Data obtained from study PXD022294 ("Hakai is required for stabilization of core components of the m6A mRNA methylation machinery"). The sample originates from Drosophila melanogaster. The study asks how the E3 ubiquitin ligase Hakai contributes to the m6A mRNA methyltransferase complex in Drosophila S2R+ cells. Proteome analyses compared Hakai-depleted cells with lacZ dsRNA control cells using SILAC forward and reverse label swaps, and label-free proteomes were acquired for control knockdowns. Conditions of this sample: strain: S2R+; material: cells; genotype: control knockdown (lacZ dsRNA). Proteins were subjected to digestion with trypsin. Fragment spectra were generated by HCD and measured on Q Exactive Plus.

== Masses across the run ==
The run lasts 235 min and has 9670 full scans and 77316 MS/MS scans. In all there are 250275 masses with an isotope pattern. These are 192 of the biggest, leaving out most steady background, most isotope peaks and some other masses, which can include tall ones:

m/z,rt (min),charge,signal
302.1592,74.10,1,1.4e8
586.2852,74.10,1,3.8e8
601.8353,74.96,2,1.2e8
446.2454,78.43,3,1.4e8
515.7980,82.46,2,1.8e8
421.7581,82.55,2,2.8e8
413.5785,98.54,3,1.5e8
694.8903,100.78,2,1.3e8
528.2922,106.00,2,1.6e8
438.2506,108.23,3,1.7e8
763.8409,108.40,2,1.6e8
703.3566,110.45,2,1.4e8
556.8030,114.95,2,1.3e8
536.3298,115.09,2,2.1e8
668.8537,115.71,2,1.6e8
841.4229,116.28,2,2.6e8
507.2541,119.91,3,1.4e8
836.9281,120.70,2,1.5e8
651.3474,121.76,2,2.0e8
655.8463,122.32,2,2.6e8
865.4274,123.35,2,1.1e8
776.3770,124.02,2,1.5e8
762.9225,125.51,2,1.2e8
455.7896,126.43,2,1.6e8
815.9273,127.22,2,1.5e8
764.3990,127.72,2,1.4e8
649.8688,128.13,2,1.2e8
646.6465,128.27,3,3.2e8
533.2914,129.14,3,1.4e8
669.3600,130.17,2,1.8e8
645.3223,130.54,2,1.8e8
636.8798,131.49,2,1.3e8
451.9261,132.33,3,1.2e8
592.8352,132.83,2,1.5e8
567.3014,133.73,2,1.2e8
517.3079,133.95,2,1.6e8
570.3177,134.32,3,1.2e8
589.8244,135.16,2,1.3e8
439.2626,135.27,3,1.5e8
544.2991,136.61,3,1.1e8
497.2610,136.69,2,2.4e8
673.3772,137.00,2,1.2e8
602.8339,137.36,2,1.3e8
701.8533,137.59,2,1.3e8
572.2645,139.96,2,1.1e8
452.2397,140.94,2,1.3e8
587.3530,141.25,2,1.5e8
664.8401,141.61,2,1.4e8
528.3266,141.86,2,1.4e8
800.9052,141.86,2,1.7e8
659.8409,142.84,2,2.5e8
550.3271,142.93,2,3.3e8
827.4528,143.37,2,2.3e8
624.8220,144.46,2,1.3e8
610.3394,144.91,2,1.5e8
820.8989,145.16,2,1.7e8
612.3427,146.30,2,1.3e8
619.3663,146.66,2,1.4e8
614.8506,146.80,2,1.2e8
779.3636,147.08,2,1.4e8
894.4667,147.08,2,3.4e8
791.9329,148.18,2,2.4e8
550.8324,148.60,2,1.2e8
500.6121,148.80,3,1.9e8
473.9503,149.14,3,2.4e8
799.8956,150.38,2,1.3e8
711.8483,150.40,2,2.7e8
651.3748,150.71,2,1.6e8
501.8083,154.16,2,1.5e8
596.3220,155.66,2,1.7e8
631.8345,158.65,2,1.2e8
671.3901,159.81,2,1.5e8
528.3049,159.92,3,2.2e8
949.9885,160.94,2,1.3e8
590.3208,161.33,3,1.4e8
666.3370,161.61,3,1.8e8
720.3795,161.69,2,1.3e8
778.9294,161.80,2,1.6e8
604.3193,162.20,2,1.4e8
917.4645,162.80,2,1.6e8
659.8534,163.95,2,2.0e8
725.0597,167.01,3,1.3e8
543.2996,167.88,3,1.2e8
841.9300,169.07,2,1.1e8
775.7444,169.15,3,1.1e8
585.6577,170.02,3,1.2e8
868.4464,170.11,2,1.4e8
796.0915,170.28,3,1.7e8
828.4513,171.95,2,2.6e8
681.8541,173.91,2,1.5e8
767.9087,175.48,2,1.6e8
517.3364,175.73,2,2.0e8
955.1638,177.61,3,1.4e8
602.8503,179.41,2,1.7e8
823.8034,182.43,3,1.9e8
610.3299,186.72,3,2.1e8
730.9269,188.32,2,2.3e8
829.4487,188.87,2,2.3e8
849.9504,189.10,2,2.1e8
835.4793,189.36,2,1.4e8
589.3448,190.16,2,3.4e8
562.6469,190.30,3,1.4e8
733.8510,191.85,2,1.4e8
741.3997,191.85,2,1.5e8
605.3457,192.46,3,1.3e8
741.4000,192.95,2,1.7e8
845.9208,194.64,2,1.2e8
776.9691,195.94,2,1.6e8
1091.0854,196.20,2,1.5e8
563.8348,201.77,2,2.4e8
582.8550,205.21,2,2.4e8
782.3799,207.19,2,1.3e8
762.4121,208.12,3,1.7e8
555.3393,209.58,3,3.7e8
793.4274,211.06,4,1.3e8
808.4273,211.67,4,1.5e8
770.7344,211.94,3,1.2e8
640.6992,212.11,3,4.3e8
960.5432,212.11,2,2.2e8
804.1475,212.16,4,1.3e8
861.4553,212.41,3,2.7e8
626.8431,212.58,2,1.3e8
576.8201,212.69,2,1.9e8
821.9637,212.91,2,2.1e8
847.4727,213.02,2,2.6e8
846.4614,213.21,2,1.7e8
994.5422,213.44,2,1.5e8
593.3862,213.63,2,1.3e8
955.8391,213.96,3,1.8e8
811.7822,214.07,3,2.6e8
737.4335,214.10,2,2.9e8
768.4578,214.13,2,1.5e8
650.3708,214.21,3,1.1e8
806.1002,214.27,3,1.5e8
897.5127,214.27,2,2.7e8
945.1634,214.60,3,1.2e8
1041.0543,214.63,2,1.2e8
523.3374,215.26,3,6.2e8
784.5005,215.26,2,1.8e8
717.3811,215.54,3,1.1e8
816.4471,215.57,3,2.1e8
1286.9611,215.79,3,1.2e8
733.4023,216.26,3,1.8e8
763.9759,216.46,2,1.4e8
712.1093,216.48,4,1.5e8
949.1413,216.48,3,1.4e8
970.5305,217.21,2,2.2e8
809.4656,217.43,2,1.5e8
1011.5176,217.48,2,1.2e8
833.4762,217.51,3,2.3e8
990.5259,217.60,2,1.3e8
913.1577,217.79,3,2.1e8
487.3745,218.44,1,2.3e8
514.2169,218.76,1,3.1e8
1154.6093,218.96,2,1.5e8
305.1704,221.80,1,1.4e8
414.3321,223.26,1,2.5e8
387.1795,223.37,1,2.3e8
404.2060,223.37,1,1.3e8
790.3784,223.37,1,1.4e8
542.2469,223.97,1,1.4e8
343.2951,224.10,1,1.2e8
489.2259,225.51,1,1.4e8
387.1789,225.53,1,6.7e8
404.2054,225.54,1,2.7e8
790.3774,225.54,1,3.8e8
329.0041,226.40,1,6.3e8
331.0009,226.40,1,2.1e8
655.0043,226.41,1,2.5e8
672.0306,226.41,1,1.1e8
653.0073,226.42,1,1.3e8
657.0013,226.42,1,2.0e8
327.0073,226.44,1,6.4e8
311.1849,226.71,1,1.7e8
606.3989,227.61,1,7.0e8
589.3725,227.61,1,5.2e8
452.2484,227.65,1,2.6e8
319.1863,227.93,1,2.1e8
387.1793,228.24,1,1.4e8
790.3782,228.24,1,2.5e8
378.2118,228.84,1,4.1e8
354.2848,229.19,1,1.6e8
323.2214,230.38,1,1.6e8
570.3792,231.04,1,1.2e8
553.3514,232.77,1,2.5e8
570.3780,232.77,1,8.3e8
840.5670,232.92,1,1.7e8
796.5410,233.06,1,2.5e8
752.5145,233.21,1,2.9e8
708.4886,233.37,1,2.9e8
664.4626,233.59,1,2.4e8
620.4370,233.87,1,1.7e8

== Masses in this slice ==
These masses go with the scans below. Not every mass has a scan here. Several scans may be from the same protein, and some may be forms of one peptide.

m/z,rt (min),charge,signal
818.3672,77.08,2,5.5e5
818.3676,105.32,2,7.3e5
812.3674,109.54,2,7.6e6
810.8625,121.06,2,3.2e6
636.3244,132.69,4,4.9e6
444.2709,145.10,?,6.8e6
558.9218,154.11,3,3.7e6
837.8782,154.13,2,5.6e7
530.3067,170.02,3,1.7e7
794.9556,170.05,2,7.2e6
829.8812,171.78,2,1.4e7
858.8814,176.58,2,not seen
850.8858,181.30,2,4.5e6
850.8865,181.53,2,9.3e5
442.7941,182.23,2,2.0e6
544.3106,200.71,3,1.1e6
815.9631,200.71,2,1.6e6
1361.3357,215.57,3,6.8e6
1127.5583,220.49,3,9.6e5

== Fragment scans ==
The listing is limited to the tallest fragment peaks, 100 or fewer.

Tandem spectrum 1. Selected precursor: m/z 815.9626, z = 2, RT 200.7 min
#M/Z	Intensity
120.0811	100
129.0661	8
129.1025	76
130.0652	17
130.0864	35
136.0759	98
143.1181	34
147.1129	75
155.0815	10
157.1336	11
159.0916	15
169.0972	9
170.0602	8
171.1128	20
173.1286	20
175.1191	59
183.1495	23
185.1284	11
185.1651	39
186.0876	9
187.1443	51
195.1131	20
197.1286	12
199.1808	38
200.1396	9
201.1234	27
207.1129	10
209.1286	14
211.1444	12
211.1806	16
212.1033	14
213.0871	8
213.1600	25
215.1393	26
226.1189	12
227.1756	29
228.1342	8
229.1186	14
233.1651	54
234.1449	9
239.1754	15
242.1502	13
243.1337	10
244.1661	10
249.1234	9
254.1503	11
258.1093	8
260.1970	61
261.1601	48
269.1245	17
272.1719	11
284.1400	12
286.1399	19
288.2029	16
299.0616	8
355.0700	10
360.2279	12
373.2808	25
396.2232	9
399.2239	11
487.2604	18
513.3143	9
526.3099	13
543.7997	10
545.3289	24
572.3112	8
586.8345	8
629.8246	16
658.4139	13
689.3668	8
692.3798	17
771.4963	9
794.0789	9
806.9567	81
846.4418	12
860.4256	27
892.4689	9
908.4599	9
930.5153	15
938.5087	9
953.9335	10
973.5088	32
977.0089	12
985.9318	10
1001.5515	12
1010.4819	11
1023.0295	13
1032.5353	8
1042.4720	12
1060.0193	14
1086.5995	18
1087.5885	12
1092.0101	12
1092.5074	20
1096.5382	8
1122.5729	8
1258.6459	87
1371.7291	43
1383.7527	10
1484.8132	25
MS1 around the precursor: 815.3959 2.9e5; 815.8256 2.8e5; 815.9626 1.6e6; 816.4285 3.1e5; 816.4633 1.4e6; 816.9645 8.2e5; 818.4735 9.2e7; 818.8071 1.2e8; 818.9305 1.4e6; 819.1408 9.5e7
Interpreted peaks: none
Possible peptides: not identified

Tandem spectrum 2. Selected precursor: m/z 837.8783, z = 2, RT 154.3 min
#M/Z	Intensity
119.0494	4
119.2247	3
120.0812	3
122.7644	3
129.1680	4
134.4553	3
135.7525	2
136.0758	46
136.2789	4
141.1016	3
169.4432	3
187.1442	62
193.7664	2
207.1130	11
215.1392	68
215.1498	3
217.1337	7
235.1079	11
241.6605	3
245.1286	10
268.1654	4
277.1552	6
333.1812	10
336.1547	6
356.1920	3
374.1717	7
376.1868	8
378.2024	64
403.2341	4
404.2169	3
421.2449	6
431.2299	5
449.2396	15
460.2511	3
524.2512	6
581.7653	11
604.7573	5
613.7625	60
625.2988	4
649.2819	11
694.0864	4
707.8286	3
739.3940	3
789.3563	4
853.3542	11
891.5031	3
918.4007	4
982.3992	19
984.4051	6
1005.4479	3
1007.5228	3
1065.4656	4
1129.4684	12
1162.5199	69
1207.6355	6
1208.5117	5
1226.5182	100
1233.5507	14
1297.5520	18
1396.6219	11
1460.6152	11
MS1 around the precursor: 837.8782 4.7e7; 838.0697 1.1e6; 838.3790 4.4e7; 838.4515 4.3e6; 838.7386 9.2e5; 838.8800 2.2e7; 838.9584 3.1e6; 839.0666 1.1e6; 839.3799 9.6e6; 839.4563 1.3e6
Interpreted peaks: y4 (524.2512), y5 +T (625.2988), y6 +C[+125.0477] (853.3542), y7 +E (982.3992), y8 +F (1129.4684), y9 +P (1226.5182), y9(2+) (613.7625), y10 +A (1297.5520), y10(2+) (649.2819), y11 +Y (1460.6152), b2 +TL (215.1392), b3 +Y (378.2024), b4 +A (449.2396), y4-64 (460.2511), y6-64 (789.3563), y7-64 (918.4007), y8-64 (1065.4656), y9-64 (1162.5199), y9-18 (1208.5117), y9-64(2+) (581.7653), y9-18(2+) (604.7573), y10-64 (1233.5507), y11-64 (1396.6219), b4-18 (431.2299), a2 (187.1442), a4 (421.2449), int YA-28 (207.1130), int PF-28 (217.1337), int YA (235.1079), int PF (245.1286), int LY (277.1552), int PFE (374.1717), immonium F (120.0812), immonium Y (136.0758)
Possible peptides:
- TLYAPFEC[+125.0477]TTTM[+15.9949]R - almost certain, 99%
Protein: Pyruvate carboxylase (Pcb, Q0E9E2)

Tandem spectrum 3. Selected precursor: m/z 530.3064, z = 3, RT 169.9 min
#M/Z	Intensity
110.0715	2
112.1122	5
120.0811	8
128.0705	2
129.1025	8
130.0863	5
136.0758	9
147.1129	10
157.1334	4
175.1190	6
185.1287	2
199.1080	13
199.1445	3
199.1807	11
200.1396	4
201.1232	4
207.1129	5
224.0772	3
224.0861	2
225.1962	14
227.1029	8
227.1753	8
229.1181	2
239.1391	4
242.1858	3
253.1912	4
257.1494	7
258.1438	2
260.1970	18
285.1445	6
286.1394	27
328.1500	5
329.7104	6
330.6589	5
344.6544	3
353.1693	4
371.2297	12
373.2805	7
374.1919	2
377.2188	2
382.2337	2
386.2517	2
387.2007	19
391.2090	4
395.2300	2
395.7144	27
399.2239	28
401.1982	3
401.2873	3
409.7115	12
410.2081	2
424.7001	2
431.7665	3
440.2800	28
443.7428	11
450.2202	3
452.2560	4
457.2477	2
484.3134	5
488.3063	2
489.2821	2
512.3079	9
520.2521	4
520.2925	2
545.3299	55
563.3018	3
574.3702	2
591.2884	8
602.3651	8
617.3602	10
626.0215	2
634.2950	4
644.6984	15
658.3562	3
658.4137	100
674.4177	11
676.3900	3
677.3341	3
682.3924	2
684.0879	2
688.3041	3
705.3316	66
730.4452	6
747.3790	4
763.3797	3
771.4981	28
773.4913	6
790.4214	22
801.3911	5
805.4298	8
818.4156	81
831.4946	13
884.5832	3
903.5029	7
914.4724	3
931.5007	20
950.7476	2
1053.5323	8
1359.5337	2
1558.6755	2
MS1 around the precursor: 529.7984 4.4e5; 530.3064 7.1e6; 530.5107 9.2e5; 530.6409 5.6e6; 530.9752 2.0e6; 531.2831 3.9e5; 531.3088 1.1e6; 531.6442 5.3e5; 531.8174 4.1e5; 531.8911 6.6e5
Interpreted peaks: y1 +K (147.1129), y2 +I (260.1970), y3 +I (373.2805), y4 +D (488.3063), y5 +G (545.3299), y6 +L (658.4137), y6(2+) (329.7104), y7 +L (771.4981), y7(2+) (386.2517), y8 +L (884.5832), b3 +AYR (391.2090), b4 +E (520.2521), b5 +A (591.2884), b6 +N (705.3316), b6(2+) (353.1693), b7 +L (818.4156), b7(2+) (409.7115), b8 +L (931.5007), y1-18 (129.1025), y1-17 (130.0863), y2-18 (242.1858), b6-17 (688.3041), b6-17(2+) (344.6544), b7-17 (801.3911), b7-17(2+) (401.1982), b8-17 (914.4724), b8-18(2+) (457.2477), a2 (207.1129), a6 (677.3341), a7 (790.4214), a8 (903.5029), int LL-28 (199.1807), int DI-28 (201.1232), int LL (227.1753), int DI (229.1181), int LGD (286.1394), int LLGD (399.2239), immonium Y (136.0758)
Possible peptides:
- AYREANLLLGDIIK - almost certain, 99%
Protein: Pyruvate carboxylase (Pcb, Q0E9E2)

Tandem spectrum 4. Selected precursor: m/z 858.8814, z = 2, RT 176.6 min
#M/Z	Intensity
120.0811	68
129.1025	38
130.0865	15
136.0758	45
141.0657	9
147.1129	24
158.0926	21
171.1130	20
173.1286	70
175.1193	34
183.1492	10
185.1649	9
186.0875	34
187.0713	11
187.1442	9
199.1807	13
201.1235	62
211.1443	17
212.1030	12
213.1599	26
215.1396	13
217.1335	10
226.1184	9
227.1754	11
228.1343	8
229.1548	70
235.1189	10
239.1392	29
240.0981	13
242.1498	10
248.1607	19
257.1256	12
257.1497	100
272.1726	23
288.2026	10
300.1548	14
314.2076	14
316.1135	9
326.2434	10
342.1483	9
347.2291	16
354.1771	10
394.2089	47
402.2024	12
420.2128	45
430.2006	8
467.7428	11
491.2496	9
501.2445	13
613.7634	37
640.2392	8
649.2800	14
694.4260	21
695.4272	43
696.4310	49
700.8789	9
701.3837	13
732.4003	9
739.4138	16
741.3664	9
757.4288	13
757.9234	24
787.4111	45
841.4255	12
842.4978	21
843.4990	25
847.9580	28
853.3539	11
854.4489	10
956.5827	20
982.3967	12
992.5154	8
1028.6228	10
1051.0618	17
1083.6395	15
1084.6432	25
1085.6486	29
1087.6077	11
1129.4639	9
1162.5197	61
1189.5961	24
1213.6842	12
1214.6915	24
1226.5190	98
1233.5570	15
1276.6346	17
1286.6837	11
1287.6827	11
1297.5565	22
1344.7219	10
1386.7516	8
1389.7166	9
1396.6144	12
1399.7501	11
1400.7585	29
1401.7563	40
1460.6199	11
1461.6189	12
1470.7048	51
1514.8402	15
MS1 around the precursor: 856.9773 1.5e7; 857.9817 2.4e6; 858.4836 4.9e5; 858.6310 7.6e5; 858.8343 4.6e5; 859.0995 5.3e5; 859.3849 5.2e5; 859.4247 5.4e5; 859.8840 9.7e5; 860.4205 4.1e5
Compared with scan 2, this peptide measures about 42.01 Da heavier. The peaks in common include that scan's y6, y7, y8, y9, y9(2+), y10, y10(2+) and y11. Moved by the same mass: scan 2's b2 to 257.1497, b3 to 420.2128, b4 to 491.2496.
Interpreted peaks: y1 +R (175.1193), y6 (853.3539), y7 +E (982.3967), y8 +F (1129.4639), y9 +P (1226.5190), y9(2+) (613.7634), y10 +A (1297.5565), y10(2+) (649.2800), y11 +Y (1460.6199), b2 +[+42.0106]-TL (257.1497), b3 +Y (420.2128), b4 +A (491.2496), y1-17 (158.0926), y9-64 (1162.5197), y10-64 (1233.5570), y11-64 (1396.6144), b2-18 (239.1392), b3-18 (402.2024), a2 (229.1548), immonium F (120.0811), immonium Y (136.0758), y11 M+1 (1461.6189)
Possible peptides:
- [+42.0106]-TLYAPFEC[+125.0477]TTTM[+15.9949]R - more likely than not, 65%
Protein: Pyruvate carboxylase (Pcb, Q0E9E2), if the peptide is right

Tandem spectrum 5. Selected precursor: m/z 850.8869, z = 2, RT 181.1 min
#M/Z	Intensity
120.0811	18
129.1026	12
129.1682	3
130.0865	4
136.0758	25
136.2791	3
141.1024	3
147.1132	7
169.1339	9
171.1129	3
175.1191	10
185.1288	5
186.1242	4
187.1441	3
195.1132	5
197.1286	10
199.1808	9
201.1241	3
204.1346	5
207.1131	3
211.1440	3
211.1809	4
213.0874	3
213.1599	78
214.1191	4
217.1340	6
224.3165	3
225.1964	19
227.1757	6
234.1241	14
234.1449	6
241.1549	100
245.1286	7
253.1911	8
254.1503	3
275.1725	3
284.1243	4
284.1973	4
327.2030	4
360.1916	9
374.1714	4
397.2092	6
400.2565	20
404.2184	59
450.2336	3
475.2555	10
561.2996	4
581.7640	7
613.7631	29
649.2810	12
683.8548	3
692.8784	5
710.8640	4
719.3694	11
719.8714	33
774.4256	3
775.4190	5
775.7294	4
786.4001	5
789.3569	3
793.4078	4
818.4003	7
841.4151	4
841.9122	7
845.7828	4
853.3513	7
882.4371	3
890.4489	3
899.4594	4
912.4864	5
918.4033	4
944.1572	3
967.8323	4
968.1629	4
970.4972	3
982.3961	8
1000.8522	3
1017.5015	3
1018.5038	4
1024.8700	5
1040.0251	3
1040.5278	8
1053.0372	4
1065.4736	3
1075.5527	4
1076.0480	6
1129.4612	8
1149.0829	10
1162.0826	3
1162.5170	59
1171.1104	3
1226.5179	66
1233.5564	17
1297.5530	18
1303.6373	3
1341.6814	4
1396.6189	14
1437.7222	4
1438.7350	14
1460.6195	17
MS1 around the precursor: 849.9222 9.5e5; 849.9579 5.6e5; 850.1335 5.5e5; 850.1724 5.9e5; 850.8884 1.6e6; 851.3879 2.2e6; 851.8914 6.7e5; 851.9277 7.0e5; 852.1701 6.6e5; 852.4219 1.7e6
Against scan 2, the neutral mass is about 26.02 Da heavier. Shared peaks include scan 2's y6, y7, y8, y9, y9(2+), y10, y10(2+) and y11. Shifted by that mass: scan 2's b2 to 241.1549, b3 to 404.2184, b4 to 475.2555.
Interpreted peaks: y1 +R (175.1191), y6 (853.3513), y7 +E (982.3961), y8 +F (1129.4612), y9 +P (1226.5179), y9(2+) (613.7631), y10 +A (1297.5530), y10(2+) (649.2810), y11 +Y (1460.6195), b2 +[+26.0157]-TL (241.1549), b3 +Y (404.2184), b4 +A (475.2555), b6 +PF (719.3694), y5-64 (561.2996), y6-64 (789.3569), y7-64 (918.4033), y8-64 (1065.4736), y9-64 (1162.5170), y9-64(2+) (581.7640), y10-64 (1233.5564), y11-64 (1396.6189), a2 (213.1599), int PF-28 (217.1340), int PF (245.1286), int PFE (374.1714), immonium F (120.0811), immonium Y (136.0758)
Possible peptides:
- [+26.0157]-TLYAPFEC[+125.0477]TTTM[+15.9949]R - more likely than not, 80%
Protein: Pyruvate carboxylase (Pcb, Q0E9E2), if the peptide is right

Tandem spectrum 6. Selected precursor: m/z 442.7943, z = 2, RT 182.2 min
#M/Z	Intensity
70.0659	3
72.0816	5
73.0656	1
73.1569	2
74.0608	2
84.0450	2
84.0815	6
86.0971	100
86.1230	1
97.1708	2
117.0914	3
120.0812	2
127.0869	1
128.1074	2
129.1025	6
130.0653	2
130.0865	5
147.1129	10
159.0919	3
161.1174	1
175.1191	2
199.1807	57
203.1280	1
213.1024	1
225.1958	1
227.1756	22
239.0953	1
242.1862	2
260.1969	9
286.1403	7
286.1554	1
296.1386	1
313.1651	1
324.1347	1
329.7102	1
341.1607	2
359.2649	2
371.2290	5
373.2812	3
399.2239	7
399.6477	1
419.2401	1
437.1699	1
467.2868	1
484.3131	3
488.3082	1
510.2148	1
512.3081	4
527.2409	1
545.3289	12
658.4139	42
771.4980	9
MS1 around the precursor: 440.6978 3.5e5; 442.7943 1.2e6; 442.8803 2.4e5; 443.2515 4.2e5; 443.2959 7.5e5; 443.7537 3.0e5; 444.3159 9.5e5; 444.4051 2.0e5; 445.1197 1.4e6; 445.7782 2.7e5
Relative to scan 3, this peptide measures about 704.32 Da lighter. Shared peaks include that scan's y1, y2, y3, y4, y5, y6, y6(2+) and y7. Shifted by that mass: scan 3's b8 to 227.1756 (b2 here).
Interpreted peaks: y1 +K (147.1129), y2 +I (260.1969), y3 +I (373.2812), y4 +D (488.3082), y5 +G (545.3289), y6 +L (658.4139), y6(2+) (329.7102), y7 +L (771.4980), b2 +LL (227.1756), b5 +LGD (512.3081), y1-18 (129.1025), y1-17 (130.0865), y2-18 (242.1862), a2 (199.1807), a5 (484.3131), int LGD (286.1403), int LLGD (399.2239), immonium K-17 (84.0815), immonium L/I (86.0971)
Possible peptides:
- LLLGDIIK - highly likely, 85%
- LLLGDLLK - less likely, 15%
Protein: Pyruvate carboxylase (Pcb, Q0E9E2)

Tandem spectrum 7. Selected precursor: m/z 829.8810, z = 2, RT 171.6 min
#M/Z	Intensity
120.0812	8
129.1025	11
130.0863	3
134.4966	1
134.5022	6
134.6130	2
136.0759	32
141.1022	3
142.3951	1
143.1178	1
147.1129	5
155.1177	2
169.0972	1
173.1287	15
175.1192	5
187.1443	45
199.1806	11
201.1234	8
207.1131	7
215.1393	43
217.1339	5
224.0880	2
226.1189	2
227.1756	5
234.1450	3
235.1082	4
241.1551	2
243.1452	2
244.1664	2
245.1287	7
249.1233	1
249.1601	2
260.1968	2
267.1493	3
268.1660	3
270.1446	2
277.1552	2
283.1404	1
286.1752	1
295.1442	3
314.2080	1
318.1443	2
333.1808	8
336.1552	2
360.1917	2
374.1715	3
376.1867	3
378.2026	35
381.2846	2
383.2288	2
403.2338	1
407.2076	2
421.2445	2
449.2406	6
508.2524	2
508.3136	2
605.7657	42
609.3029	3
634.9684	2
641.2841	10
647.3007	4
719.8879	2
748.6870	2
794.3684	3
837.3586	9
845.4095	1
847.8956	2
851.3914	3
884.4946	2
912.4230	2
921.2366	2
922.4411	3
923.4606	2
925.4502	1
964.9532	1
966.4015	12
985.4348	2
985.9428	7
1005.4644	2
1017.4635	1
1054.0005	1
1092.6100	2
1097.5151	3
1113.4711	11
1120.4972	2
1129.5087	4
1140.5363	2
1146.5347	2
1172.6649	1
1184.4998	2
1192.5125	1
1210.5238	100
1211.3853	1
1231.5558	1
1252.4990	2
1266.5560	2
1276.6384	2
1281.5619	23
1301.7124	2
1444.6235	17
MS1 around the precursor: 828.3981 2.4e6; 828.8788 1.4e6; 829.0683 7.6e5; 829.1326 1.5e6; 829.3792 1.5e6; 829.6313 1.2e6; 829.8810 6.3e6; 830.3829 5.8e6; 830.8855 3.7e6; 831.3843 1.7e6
Compared with scan 2, this peptide measures about 15.99 Da lighter. Shared peaks include scan 2's b2, b3 and b4. Shifted by that mass: scan 2's y4 to 508.2524, y5 to 609.3029, y6 to 837.3586, y7 to 966.4015, y8 to 1113.4711.
Interpreted peaks: y1 +R (175.1192), y3 +TM (407.2076), y4 +T (508.2524), y5 +T (609.3029), y6 +C[+125.0477] (837.3586), y7 +E (966.4015), y8 +F (1113.4711), y9 +P (1210.5238), y9(2+) (605.7657), y10 +A (1281.5619), y10(2+) (641.2841), y11 +Y (1444.6235), b2 +TL (215.1393), b3 +Y (378.2026), b4 +A (449.2406), y9-18 (1192.5125), b3-18 (360.1917), a2 (187.1443), a4 (421.2445), int AP-28 (141.1022), int AP (169.0972), int YA-28 (207.1131), int PF-28 (217.1339), int YA (235.1082), int PF (245.1287), int LY-28 (249.1601), int LY (277.1552), int PFE (374.1715), immonium F (120.0812), immonium Y (136.0759)
Possible peptides:
- TLYAPFEC[+125.0477]TTTMR - almost certain, 99%
Protein: Pyruvate carboxylase (Pcb, Q0E9E2)

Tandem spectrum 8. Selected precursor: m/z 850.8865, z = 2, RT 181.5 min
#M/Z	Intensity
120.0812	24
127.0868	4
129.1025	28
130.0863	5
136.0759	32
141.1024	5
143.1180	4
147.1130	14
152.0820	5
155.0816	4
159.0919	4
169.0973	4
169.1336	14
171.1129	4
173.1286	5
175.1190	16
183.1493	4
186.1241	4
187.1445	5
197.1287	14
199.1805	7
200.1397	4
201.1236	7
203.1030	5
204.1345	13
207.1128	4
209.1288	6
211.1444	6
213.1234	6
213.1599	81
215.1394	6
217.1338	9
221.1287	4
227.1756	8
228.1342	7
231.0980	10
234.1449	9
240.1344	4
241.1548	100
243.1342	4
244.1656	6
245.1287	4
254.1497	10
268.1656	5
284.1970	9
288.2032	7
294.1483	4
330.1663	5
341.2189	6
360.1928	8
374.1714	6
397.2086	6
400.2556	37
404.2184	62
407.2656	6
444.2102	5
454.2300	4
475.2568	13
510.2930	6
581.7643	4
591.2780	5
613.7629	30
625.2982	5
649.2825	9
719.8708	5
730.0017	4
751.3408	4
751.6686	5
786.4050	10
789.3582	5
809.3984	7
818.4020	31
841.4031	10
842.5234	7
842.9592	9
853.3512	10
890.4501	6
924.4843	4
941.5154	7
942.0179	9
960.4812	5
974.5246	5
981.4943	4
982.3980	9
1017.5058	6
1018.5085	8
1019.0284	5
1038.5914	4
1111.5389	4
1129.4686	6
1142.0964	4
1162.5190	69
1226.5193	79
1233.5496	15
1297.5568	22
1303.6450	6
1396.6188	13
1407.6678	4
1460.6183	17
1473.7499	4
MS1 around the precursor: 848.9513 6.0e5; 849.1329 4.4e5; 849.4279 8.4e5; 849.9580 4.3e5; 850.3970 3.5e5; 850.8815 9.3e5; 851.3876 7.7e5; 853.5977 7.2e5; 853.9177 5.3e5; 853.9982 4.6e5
Against scan 2, the neutral mass is about 26.02 Da heavier. Shared peaks include that scan's y6, y7, y8, y9, y9(2+), y10, y10(2+) and y11. Shifted by that mass: that scan's b2 to 241.1548, b3 to 404.2184, b4 to 475.2568.
Interpreted peaks: y1 +R (175.1190), y5 (625.2982), y6 +C[+125.0477] (853.3512), y7 +E (982.3980), y8 +F (1129.4686), y9 +P (1226.5193), y9(2+) (613.7629), y10 +A (1297.5568), y10(2+) (649.2825), y11 +Y (1460.6183), b2 +[+26.0157]-TL (241.1548), b3 +Y (404.2184), b4 +A (475.2568), y6-64 (789.3582), y9-64 (1162.5190), y9-64(2+) (581.7643), y11-64 (1396.6188), a2 (213.1599), int AP-28 (141.1024), int AP (169.0973), int TT (203.1030), int PF-28 (217.1338), int PF (245.1287), int PFE (374.1714), immonium F (120.0812), immonium Y (136.0759)
Possible peptides:
- [+26.0157]-TLYAPFEC[+125.0477]TTTM[+15.9949]R - more likely than not, 80%
Protein: Pyruvate carboxylase (Pcb, Q0E9E2), if the peptide is right

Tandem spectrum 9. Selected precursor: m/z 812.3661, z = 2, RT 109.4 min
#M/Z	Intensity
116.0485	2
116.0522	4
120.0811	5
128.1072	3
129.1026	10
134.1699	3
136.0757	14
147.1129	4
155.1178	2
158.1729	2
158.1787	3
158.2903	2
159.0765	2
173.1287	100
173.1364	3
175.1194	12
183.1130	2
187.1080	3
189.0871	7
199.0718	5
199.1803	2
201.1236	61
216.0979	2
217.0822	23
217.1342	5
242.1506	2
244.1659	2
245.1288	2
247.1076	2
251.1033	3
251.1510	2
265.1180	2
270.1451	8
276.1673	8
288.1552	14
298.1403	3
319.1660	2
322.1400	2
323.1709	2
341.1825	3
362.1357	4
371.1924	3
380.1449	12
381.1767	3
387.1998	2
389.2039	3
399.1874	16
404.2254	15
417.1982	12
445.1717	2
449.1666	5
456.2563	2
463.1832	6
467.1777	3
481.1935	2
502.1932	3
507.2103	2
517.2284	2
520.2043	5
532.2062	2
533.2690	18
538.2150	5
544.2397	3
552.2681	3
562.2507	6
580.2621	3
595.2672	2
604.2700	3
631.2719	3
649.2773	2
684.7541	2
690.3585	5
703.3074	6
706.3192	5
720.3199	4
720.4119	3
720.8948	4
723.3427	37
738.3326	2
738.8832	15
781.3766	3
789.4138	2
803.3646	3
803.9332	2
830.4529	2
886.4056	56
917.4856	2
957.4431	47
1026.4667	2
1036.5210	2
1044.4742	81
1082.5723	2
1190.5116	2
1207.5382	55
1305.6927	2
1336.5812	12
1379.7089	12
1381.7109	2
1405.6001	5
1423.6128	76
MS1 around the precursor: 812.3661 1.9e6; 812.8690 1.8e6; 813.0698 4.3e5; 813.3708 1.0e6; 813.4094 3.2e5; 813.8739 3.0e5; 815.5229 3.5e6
Interpreted peaks: y1 +R (175.1194), y2 +T (276.1673), y3 +Q (404.2254), y4 +E (533.2690), y5 +W[+3.9949] (723.3427), y6 +Y (886.4056), y7 +A (957.4431), y8 +S (1044.4742), y9 +Y (1207.5382), y9(2+) (604.2700), y10 +E (1336.5812), y11 +S (1423.6128), b2 +TV (201.1236), b3 +S (288.1552), b4 +E (417.1982), b5 +Y (580.2621), b7 +SA (738.3326), y3-17 (387.1998), y5-17 (706.3192), y8-18 (1026.4667), y9-17 (1190.5116), y9-18(2+) (595.2672), y11-18 (1405.6001), y11-18(2+) (703.3074), b2-18 (183.1130), b3-18 (270.1451), b4-18 (399.1874), b5-18 (562.2507), b6-18 (649.2773), b7-18 (720.3199), a2 (173.1287), a4 (389.2039), a5 (552.2681), parent-18(2+) (803.3646), int SA (159.0765), int VS (187.1080), int SE-28 (189.0871), int SE-18 (199.0718), int SE (217.0822), int YS (251.1033), int YSA (322.1400), int SEY-18 (362.1357), int SEY (380.1449), int SEYS (467.1777), immonium Y (136.0757)
Possible peptides:
- TVSEYSAYW[+3.9949]EQTR - highly likely, 90%
Protein: Pyruvate carboxylase (Pcb, Q0E9E2)

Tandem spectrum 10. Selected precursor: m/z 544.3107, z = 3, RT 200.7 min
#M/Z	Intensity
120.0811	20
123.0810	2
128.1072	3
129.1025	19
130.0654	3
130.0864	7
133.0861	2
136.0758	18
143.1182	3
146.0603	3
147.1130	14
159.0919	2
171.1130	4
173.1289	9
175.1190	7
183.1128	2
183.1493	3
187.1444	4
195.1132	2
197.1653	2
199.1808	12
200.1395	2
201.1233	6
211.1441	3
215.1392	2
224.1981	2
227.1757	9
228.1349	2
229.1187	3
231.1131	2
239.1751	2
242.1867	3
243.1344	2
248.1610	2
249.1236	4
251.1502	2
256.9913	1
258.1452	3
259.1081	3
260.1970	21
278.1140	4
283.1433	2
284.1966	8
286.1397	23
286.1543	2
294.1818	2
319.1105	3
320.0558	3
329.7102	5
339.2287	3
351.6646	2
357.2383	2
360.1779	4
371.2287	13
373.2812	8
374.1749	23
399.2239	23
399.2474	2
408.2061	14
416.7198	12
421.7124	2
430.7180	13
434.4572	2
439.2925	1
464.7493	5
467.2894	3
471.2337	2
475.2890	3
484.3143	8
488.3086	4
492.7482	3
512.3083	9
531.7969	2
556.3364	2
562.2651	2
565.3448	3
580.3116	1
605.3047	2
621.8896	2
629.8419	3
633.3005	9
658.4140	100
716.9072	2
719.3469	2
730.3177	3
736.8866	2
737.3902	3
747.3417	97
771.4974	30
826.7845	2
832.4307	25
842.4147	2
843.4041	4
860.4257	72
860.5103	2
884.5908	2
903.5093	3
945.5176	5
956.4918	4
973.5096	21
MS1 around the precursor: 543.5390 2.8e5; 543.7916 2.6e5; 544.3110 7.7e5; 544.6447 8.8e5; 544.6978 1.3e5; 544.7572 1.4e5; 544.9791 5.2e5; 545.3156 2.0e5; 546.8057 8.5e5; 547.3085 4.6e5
Compared with scan 3, this peptide measures about 42.01 Da heavier. Shared peaks include that scan's y1, y2, y3, y4, y6, y6(2+), y7 and y8. Shifted by that mass, divided by the ion's charge: that scan's b4 to 562.2651, b5 to 633.3005, b6 to 747.3417, b6(2+) to 374.1749, b7 to 860.4257.
Interpreted peaks: y1 +K (147.1130), y2 +I (260.1970), y3 +I (373.2812), y3(2+) (187.1444), y4 +D (488.3086), y6 +LG (658.4140), y6(2+) (329.7102), y7 +L (771.4974), y8 +L (884.5908), b4 (562.2651), b5 +A (633.3005), b6 +N (747.3417), b6(2+) (374.1749), b7 +L (860.4257), b7(2+) (430.7180), b8 +L (973.5096), y1-18 (129.1025), y1-17 (130.0864), y2-18 (242.1867), b2-18 (259.1081), b6-17 (730.3177), b7-18 (842.4147), b7-17 (843.4041), b7-18(2+) (421.7124), b8-17 (956.4918), a2 (249.1236), a5 (605.3047), a6 (719.3469), a7 (832.4307), a8 (945.5176), int LG-28 (143.1182), int LG (171.1130), int LL-28 (199.1808), int NL-28 (200.1395), int DI-28 (201.1233), int LL (227.1757), int NL (228.1349), int DI (229.1187), int LLG (284.1966), int LGD (286.1397), int LLGD (399.2239), int REAN (471.2337), immonium Y (136.0758)
Possible peptides:
- [+42.0106]-AYREANLLLGDIIK - more likely than not, 80%
Protein: Pyruvate carboxylase (Pcb, Q0E9E2), if the peptide is right

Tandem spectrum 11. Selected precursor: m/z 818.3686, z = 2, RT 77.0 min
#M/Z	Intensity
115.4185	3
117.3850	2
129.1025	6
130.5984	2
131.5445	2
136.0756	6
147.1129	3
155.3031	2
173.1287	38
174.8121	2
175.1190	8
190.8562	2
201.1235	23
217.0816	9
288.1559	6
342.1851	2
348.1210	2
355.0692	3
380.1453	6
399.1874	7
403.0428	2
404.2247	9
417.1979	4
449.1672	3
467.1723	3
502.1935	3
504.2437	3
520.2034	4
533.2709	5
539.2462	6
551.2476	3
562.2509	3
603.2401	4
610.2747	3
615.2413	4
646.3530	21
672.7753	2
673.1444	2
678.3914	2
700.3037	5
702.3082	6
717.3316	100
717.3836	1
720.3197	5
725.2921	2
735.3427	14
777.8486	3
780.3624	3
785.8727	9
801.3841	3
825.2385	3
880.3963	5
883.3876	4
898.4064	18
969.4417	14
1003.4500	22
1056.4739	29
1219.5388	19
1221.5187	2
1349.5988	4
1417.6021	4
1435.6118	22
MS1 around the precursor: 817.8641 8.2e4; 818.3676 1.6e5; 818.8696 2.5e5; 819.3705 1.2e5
Relative to scan 9, the neutral mass is about 12.01 Da heavier. Shared peaks include that scan's b2, b3, b4, y1, y3 and y4. Moved by the same mass: scan 9's y5 to 735.3427, y6 to 898.4064, y7 to 969.4417, y8 to 1056.4739, y9 to 1219.5388.
Interpreted peaks: y1 +R (175.1190), y3 +QT (404.2247), y4 +E (533.2709), y5 +W[+15.9949] (735.3427), y6 +Y (898.4064), y7 +A (969.4417), y8 +S (1056.4739), y9 +Y (1219.5388), y9(2+) (610.2747), y11 +SE (1435.6118), b2 +TV (201.1235), b3 +S (288.1559), b4 +E (417.1979), y5-18 (717.3316), y6-18 (880.3963), y11-18 (1417.6021), b4-18 (399.1874), b5-18 (562.2509), b7-18 (720.3197), b8-18 (883.3876), a2 (173.1287), int SE (217.0816), int SEY (380.1453), immonium Y (136.0756)
Possible peptides:
- TVSEYSAYW[+15.9949]EQTR - highly likely, 90%
Protein: Pyruvate carboxylase (Pcb, Q0E9E2)

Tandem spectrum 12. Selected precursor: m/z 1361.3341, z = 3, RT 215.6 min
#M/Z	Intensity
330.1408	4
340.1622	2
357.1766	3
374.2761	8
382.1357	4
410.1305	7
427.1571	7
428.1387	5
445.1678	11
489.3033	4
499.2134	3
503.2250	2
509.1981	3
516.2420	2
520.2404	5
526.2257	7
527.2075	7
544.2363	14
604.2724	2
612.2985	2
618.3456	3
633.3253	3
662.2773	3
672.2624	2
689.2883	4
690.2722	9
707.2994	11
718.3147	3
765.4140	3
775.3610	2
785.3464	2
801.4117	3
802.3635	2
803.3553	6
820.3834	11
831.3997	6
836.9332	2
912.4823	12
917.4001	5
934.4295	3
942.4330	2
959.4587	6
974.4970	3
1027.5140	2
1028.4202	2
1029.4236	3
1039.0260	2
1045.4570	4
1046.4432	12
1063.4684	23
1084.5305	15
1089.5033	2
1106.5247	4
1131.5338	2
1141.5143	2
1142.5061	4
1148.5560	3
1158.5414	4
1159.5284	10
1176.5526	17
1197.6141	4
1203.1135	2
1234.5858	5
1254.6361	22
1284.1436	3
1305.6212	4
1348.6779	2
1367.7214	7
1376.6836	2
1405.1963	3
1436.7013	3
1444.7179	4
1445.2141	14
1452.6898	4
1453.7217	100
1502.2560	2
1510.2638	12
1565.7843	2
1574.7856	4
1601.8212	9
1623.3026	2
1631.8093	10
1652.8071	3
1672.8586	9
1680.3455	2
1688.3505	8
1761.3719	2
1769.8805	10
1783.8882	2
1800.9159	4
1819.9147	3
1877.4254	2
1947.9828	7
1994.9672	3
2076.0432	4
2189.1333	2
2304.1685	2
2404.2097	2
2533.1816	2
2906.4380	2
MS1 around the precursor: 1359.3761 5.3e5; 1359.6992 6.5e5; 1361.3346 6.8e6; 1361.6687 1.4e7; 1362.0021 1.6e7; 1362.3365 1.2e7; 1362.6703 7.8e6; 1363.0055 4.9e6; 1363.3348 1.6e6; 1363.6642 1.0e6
Interpreted peaks: y3 +VKK (374.2761), y4 +D (489.3033), y5 +E (618.3456), y6 +F (765.4140), y7 +F (912.4823), y8 +D (1027.5140), y9 +G (1084.5305), y10 +L (1197.6141), y11 +G (1254.6361), y12 +L (1367.7214), y14 +FS (1601.8212), y14(2+) (801.4117), y15 +A (1672.8586), y15(2+) (836.9332), y16 +Q (1800.9159), y17 +F (1947.9828), y17(2+) (974.4970), y18 +Q (2076.0432), y19 +L (2189.1333), y21 +TN (2404.2097), y22(2+) +Y (1284.1436), y24(2+) +GQ (1376.6836), y25(2+) +G (1405.1963), y26 +P (2906.4380), y26(2+) (1453.7217), y27(2+) +I (1510.2638), y28(2+) +E (1574.7856), y29(2+) +N (1631.8093), y30(2+) +L (1688.3505), y31(2+) +Y (1769.8805), b4 (330.1408), b5 +D (445.1678), b6 +V (544.2363), b7 +Y (707.2994), b8 +L (820.3834), b9 +N (934.4295), b10 +E (1063.4684), b11 +I (1176.5526), y16-17 (1783.8882), y26-18(2+) (1444.7179), y26-17(2+) (1445.2141), y28-18(2+) (1565.7843), y29-17(2+) (1623.3026), y31-17(2+) (1761.3719), b5-18 (427.1571), b5-17 (428.1387), b6-18 (526.2257), b6-17 (527.2075), b7-18 (689.2883), b7-17 (690.2722), b8-17 (803.3553), b9-17 (917.4001), b10-18 (1045.4570), b10-17 (1046.4432), b11-18 (1158.5414), b11-17 (1159.5284), a6 (516.2420), a11 (1148.5560), int PGGQ (340.1622), int LNE (357.1766), int PGGQY (503.2250), int YLNE (520.2404), int PGGQYT (604.2724)
Possible peptides:
- SGNADVYLNEIPGGQYTNLQFQAFSLGLGDFFEDVKK - almost certain, 99%
Protein: Pyruvate carboxylase (Pcb, Q0E9E2)

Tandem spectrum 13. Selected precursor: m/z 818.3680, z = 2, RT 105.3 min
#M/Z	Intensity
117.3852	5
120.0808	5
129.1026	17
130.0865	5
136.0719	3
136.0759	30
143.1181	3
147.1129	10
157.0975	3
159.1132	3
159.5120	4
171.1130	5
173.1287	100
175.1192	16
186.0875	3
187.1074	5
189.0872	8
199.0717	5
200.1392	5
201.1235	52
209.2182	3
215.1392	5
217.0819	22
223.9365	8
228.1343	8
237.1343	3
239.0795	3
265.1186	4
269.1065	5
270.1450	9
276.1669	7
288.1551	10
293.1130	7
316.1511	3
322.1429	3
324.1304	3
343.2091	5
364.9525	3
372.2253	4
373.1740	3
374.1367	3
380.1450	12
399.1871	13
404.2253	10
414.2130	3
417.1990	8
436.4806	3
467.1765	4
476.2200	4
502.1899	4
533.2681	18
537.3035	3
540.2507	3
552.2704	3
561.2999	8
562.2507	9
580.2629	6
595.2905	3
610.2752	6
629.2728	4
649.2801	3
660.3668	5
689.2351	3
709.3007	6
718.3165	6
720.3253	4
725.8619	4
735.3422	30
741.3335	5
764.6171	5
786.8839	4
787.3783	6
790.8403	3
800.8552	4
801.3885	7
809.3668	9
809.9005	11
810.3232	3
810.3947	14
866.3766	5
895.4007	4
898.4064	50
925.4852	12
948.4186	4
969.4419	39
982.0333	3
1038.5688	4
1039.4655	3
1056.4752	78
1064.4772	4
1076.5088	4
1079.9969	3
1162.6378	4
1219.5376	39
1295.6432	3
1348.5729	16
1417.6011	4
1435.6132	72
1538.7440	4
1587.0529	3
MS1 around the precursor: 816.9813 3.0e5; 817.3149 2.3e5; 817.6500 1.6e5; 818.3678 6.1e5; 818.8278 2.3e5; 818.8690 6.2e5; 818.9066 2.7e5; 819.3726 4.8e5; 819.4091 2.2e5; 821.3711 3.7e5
Same precursor as scan 11, but 28 min later. The peaks in common include scan 11's y4, y5, y6, y7, y8, y9, y9(2+) and y11.
Interpreted peaks: y1 +R (175.1192), y2 +T (276.1669), y3 +Q (404.2253), y4 +E (533.2681), y5 +W[+15.9949] (735.3422), y6 +Y (898.4064), y7 +A (969.4419), y8 +S (1056.4752), y9 +Y (1219.5376), y9(2+) (610.2752), y10 +E (1348.5729), y11 +S (1435.6132), y11(2+) (718.3165), b2 +TV (201.1235), b3 +S (288.1551), b4 +E (417.1990), b5 +Y (580.2629), y7-18(2+) (476.2200), y11-18 (1417.6011), y11-18(2+) (709.3007), b3-18 (270.1450), b4-18 (399.1871), b5-18 (562.2507), b6-18 (649.2801), b7-18 (720.3253), a2 (173.1287), a5 (552.2704), parent-18(2+) (809.3668), int VS-28 (159.1132), int VS (187.1074), int SE-28 (189.0872), int SE-18 (199.0717), int SE (217.0819), int EY-28 (265.1186), int EY (293.1130), int VSE (316.1511), int YSA (322.1429), int SEY (380.1450), int SEYS (467.1765), immonium Y (136.0759)
Possible peptides:
- TVSEYSAYW[+15.9949]EQTR - highly likely, 90%
Protein: Pyruvate carboxylase (Pcb, Q0E9E2)

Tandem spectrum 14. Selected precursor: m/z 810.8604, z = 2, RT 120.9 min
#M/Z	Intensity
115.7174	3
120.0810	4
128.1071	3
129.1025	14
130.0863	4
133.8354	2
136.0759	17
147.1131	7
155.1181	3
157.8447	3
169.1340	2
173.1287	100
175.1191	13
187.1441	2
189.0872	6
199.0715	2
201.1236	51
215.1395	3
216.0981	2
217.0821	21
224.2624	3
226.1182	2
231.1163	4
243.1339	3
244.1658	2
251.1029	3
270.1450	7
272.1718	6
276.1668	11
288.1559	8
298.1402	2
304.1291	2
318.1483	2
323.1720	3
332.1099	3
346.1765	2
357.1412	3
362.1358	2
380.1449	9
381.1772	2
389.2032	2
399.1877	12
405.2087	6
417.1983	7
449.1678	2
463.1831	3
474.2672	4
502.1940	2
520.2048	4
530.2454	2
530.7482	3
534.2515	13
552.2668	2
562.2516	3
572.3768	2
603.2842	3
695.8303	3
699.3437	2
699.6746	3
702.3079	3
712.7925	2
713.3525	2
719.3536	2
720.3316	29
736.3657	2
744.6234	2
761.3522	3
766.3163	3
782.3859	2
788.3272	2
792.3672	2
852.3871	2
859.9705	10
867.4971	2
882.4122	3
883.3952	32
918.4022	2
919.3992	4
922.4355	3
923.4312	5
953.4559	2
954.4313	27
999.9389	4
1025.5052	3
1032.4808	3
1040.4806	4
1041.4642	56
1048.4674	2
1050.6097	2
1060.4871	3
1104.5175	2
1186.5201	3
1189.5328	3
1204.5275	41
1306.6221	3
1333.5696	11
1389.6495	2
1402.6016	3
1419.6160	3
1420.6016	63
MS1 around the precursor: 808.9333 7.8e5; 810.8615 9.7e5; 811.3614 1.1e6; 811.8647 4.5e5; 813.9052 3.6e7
Against scan 9, this peptide measures about 3.01 Da lighter. The peaks in common include that scan's b2, b3, b4, y1 and y2. Moved by the same mass: scan 9's y5 to 720.3316, y6 to 883.3952, y7 to 954.4313, y8 to 1041.4642, y9 to 1204.5275.
Interpreted peaks: y1 +R (175.1191), y2 +T (276.1668), y3 +Q[+0.9840] (405.2087), y4 +E (534.2515), y5 +W (720.3316), y6 +Y (883.3952), y7 +A (954.4313), y8 +S (1041.4642), y9 +Y (1204.5275), y10 +E (1333.5696), y11 +S (1420.6016), b2 +TV (201.1236), b3 +S (288.1559), b4 +E (417.1983), y9-18 (1186.5201), y11-18 (1402.6016), b3-18 (270.1450), b4-18 (399.1877), b5-18 (562.2516), a2 (173.1287), a4 (389.2032), int SE-28 (189.0872), int SE-18 (199.0715), int SE (217.0821), int YS (251.1029), int SEY-18 (362.1358), int SEY (380.1449), immonium Y (136.0759)
Possible peptides:
- TVSEYSAYWEQ[+0.9840]TR - almost certain, 99%
Protein: Pyruvate carboxylase (Pcb, Q0E9E2)

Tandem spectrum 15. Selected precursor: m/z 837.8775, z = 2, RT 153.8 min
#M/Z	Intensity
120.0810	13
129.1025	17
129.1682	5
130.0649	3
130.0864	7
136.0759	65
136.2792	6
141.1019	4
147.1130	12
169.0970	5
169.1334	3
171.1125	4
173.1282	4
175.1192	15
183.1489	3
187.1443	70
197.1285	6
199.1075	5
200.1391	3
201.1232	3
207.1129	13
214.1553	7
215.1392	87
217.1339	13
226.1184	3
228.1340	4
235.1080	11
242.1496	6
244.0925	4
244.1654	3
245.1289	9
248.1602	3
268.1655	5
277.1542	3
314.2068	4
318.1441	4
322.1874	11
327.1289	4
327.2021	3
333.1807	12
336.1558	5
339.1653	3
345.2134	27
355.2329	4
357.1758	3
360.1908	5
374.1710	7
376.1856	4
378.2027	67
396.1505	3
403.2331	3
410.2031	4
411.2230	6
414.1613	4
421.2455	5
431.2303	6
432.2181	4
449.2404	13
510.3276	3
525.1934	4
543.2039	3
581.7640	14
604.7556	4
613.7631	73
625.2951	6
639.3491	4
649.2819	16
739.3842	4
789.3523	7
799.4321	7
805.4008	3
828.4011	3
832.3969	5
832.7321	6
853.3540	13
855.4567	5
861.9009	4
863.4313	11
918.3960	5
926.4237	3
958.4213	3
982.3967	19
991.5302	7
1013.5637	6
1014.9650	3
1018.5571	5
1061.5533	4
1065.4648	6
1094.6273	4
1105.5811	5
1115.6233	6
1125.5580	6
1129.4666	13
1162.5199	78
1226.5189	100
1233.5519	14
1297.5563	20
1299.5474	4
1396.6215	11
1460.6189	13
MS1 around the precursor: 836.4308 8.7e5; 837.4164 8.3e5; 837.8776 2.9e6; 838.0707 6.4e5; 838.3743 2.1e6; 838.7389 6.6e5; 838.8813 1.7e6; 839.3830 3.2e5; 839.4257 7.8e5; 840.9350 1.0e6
Same precursor as scan 2 and at about the same time. The peaks in common include that scan's y6, y7, y8, y9, y9(2+), y10, y10(2+) and y11.
Interpreted peaks: y1 +R (175.1192), y5 (625.2951), y6 +C[+125.0477] (853.3540), y7 +E (982.3967), y8 +F (1129.4666), y9 +P (1226.5189), y9(2+) (613.7631), y10 +A (1297.5563), y10(2+) (649.2819), y11 +Y (1460.6189), b2 +TL (215.1392), b3 +Y (378.2027), b4 +A (449.2404), y6-64 (789.3523), y7-64 (918.3960), y8-64 (1065.4648), y9-64 (1162.5199), y9-64(2+) (581.7640), y9-18(2+) (604.7556), y10-64 (1233.5519), y11-64 (1396.6215), b2-18 (197.1285), b3-18 (360.1908), b4-18 (431.2303), a2 (187.1443), a4 (421.2455), int AP-28 (141.1019), int AP (169.0970), int YA-28 (207.1129), int PF-28 (217.1339), int YA (235.1080), int PF (245.1289), int LY (277.1542), int PFE (374.1710), immonium F (120.0810), immonium Y (136.0759)
Possible peptides:
- TLYAPFEC[+125.0477]TTTM[+15.9949]R - almost certain, 99%
Protein: Pyruvate carboxylase (Pcb, Q0E9E2)

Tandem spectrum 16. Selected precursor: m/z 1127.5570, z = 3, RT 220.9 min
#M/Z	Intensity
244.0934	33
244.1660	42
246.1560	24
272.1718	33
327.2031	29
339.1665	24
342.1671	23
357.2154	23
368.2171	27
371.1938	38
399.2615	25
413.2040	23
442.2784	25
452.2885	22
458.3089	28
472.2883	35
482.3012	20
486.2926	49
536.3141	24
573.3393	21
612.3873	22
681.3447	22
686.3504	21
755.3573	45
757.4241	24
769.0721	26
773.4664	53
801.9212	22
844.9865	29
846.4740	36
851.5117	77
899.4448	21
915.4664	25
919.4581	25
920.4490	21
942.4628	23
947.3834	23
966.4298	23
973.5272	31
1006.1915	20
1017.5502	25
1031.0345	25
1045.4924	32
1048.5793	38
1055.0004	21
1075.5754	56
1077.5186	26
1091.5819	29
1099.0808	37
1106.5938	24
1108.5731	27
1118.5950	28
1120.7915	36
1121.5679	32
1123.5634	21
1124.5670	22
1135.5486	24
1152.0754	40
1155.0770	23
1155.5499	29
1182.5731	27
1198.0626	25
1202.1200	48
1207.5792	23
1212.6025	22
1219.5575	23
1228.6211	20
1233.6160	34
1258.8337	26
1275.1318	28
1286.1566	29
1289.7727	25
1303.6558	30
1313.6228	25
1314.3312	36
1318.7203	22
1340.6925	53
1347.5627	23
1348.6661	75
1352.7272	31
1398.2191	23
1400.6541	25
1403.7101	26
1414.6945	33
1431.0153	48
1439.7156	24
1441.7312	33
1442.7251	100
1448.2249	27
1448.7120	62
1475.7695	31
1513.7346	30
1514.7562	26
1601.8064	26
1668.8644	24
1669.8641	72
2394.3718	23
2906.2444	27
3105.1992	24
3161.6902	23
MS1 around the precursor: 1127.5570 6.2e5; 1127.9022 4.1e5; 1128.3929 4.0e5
Interpreted peaks: y2 +PK (244.1660), y11 (1318.7203), y17(2+) (973.5272), y18(2+) +D (1031.0345), y20(2+) +QN (1152.0754), y22(2+) +M[+15.9949]V (1275.1318), y23(2+) +F (1348.6661), y25(2+) +AQ[+0.9840] (1448.7120), b4 (371.1938), b10 (1077.5186), y5-18 (573.3393), y25-18(2+) (1439.7156), b26-18(2+) (1442.7251), parent-17(3+) (1121.5679)
Possible peptides:
- VVGDLAQ[+0.9840]FM[+15.9949]VQNDLTADQVLERAEELSFPK picked at isotope +1 - more likely than not, 80%
- VVGDLAQFM[+15.9949]VQNDLTADQVLERAEELSFPK picked at isotope +2 - less likely, 5%
Protein: Pyruvate carboxylase (Pcb, Q0E9E2)

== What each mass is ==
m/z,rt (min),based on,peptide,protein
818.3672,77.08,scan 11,TVSEYSAYW[+15.9949]EQTR,Pcb
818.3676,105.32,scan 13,TVSEYSAYW[+15.9949]EQTR,Pcb
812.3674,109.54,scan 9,TVSEYSAYW[+3.9949]EQTR,Pcb
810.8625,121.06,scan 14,TVSEYSAYWEQ[+0.9840]TR,Pcb
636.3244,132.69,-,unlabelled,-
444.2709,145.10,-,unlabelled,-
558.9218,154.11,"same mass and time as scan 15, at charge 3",TLYAPFEC[+125.0477]TTTM[+15.9949]R,Pcb
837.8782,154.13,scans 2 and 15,TLYAPFEC[+125.0477]TTTM[+15.9949]R,Pcb
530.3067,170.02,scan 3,AYREANLLLGDIIK,Pcb
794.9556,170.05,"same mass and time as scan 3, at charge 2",AYREANLLLGDIIK,Pcb
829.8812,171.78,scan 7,TLYAPFEC[+125.0477]TTTMR,Pcb
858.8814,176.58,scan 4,[+42.0106]-TLYAPFEC[+125.0477]TTTM[+15.9949]R (uncertain),"Pcb, if the peptide is right"
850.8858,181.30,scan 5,[+26.0157]-TLYAPFEC[+125.0477]TTTM[+15.9949]R (uncertain),"Pcb, if the peptide is right"
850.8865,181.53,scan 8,[+26.0157]-TLYAPFEC[+125.0477]TTTM[+15.9949]R (uncertain),"Pcb, if the peptide is right"
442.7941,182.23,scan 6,LLLGDIIK,Pcb
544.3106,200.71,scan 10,[+42.0106]-AYREANLLLGDIIK (uncertain),"Pcb, if the peptide is right"
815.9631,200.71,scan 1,unlabelled,-
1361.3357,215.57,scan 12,SGNADVYLNEIPGGQYTNLQFQAFSLGLGDFFEDVKK,Pcb
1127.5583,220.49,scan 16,VVGDLAQ[+0.9840]FM[+15.9949]VQNDLTADQVLERAEELSFPK picked at isotope +1 (uncertain),Pcb

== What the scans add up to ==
- Scans 2, 3, 6, 7, 9, 11, 12, 13, 14, 15 and 16: 6 peptides of Pyruvate carboxylase (Pcb, Q0E9E2). These scans cover residues 849-925 and 932-961 of its 1197 residues. Scans 4, 5, 8 and 10 may belong here too.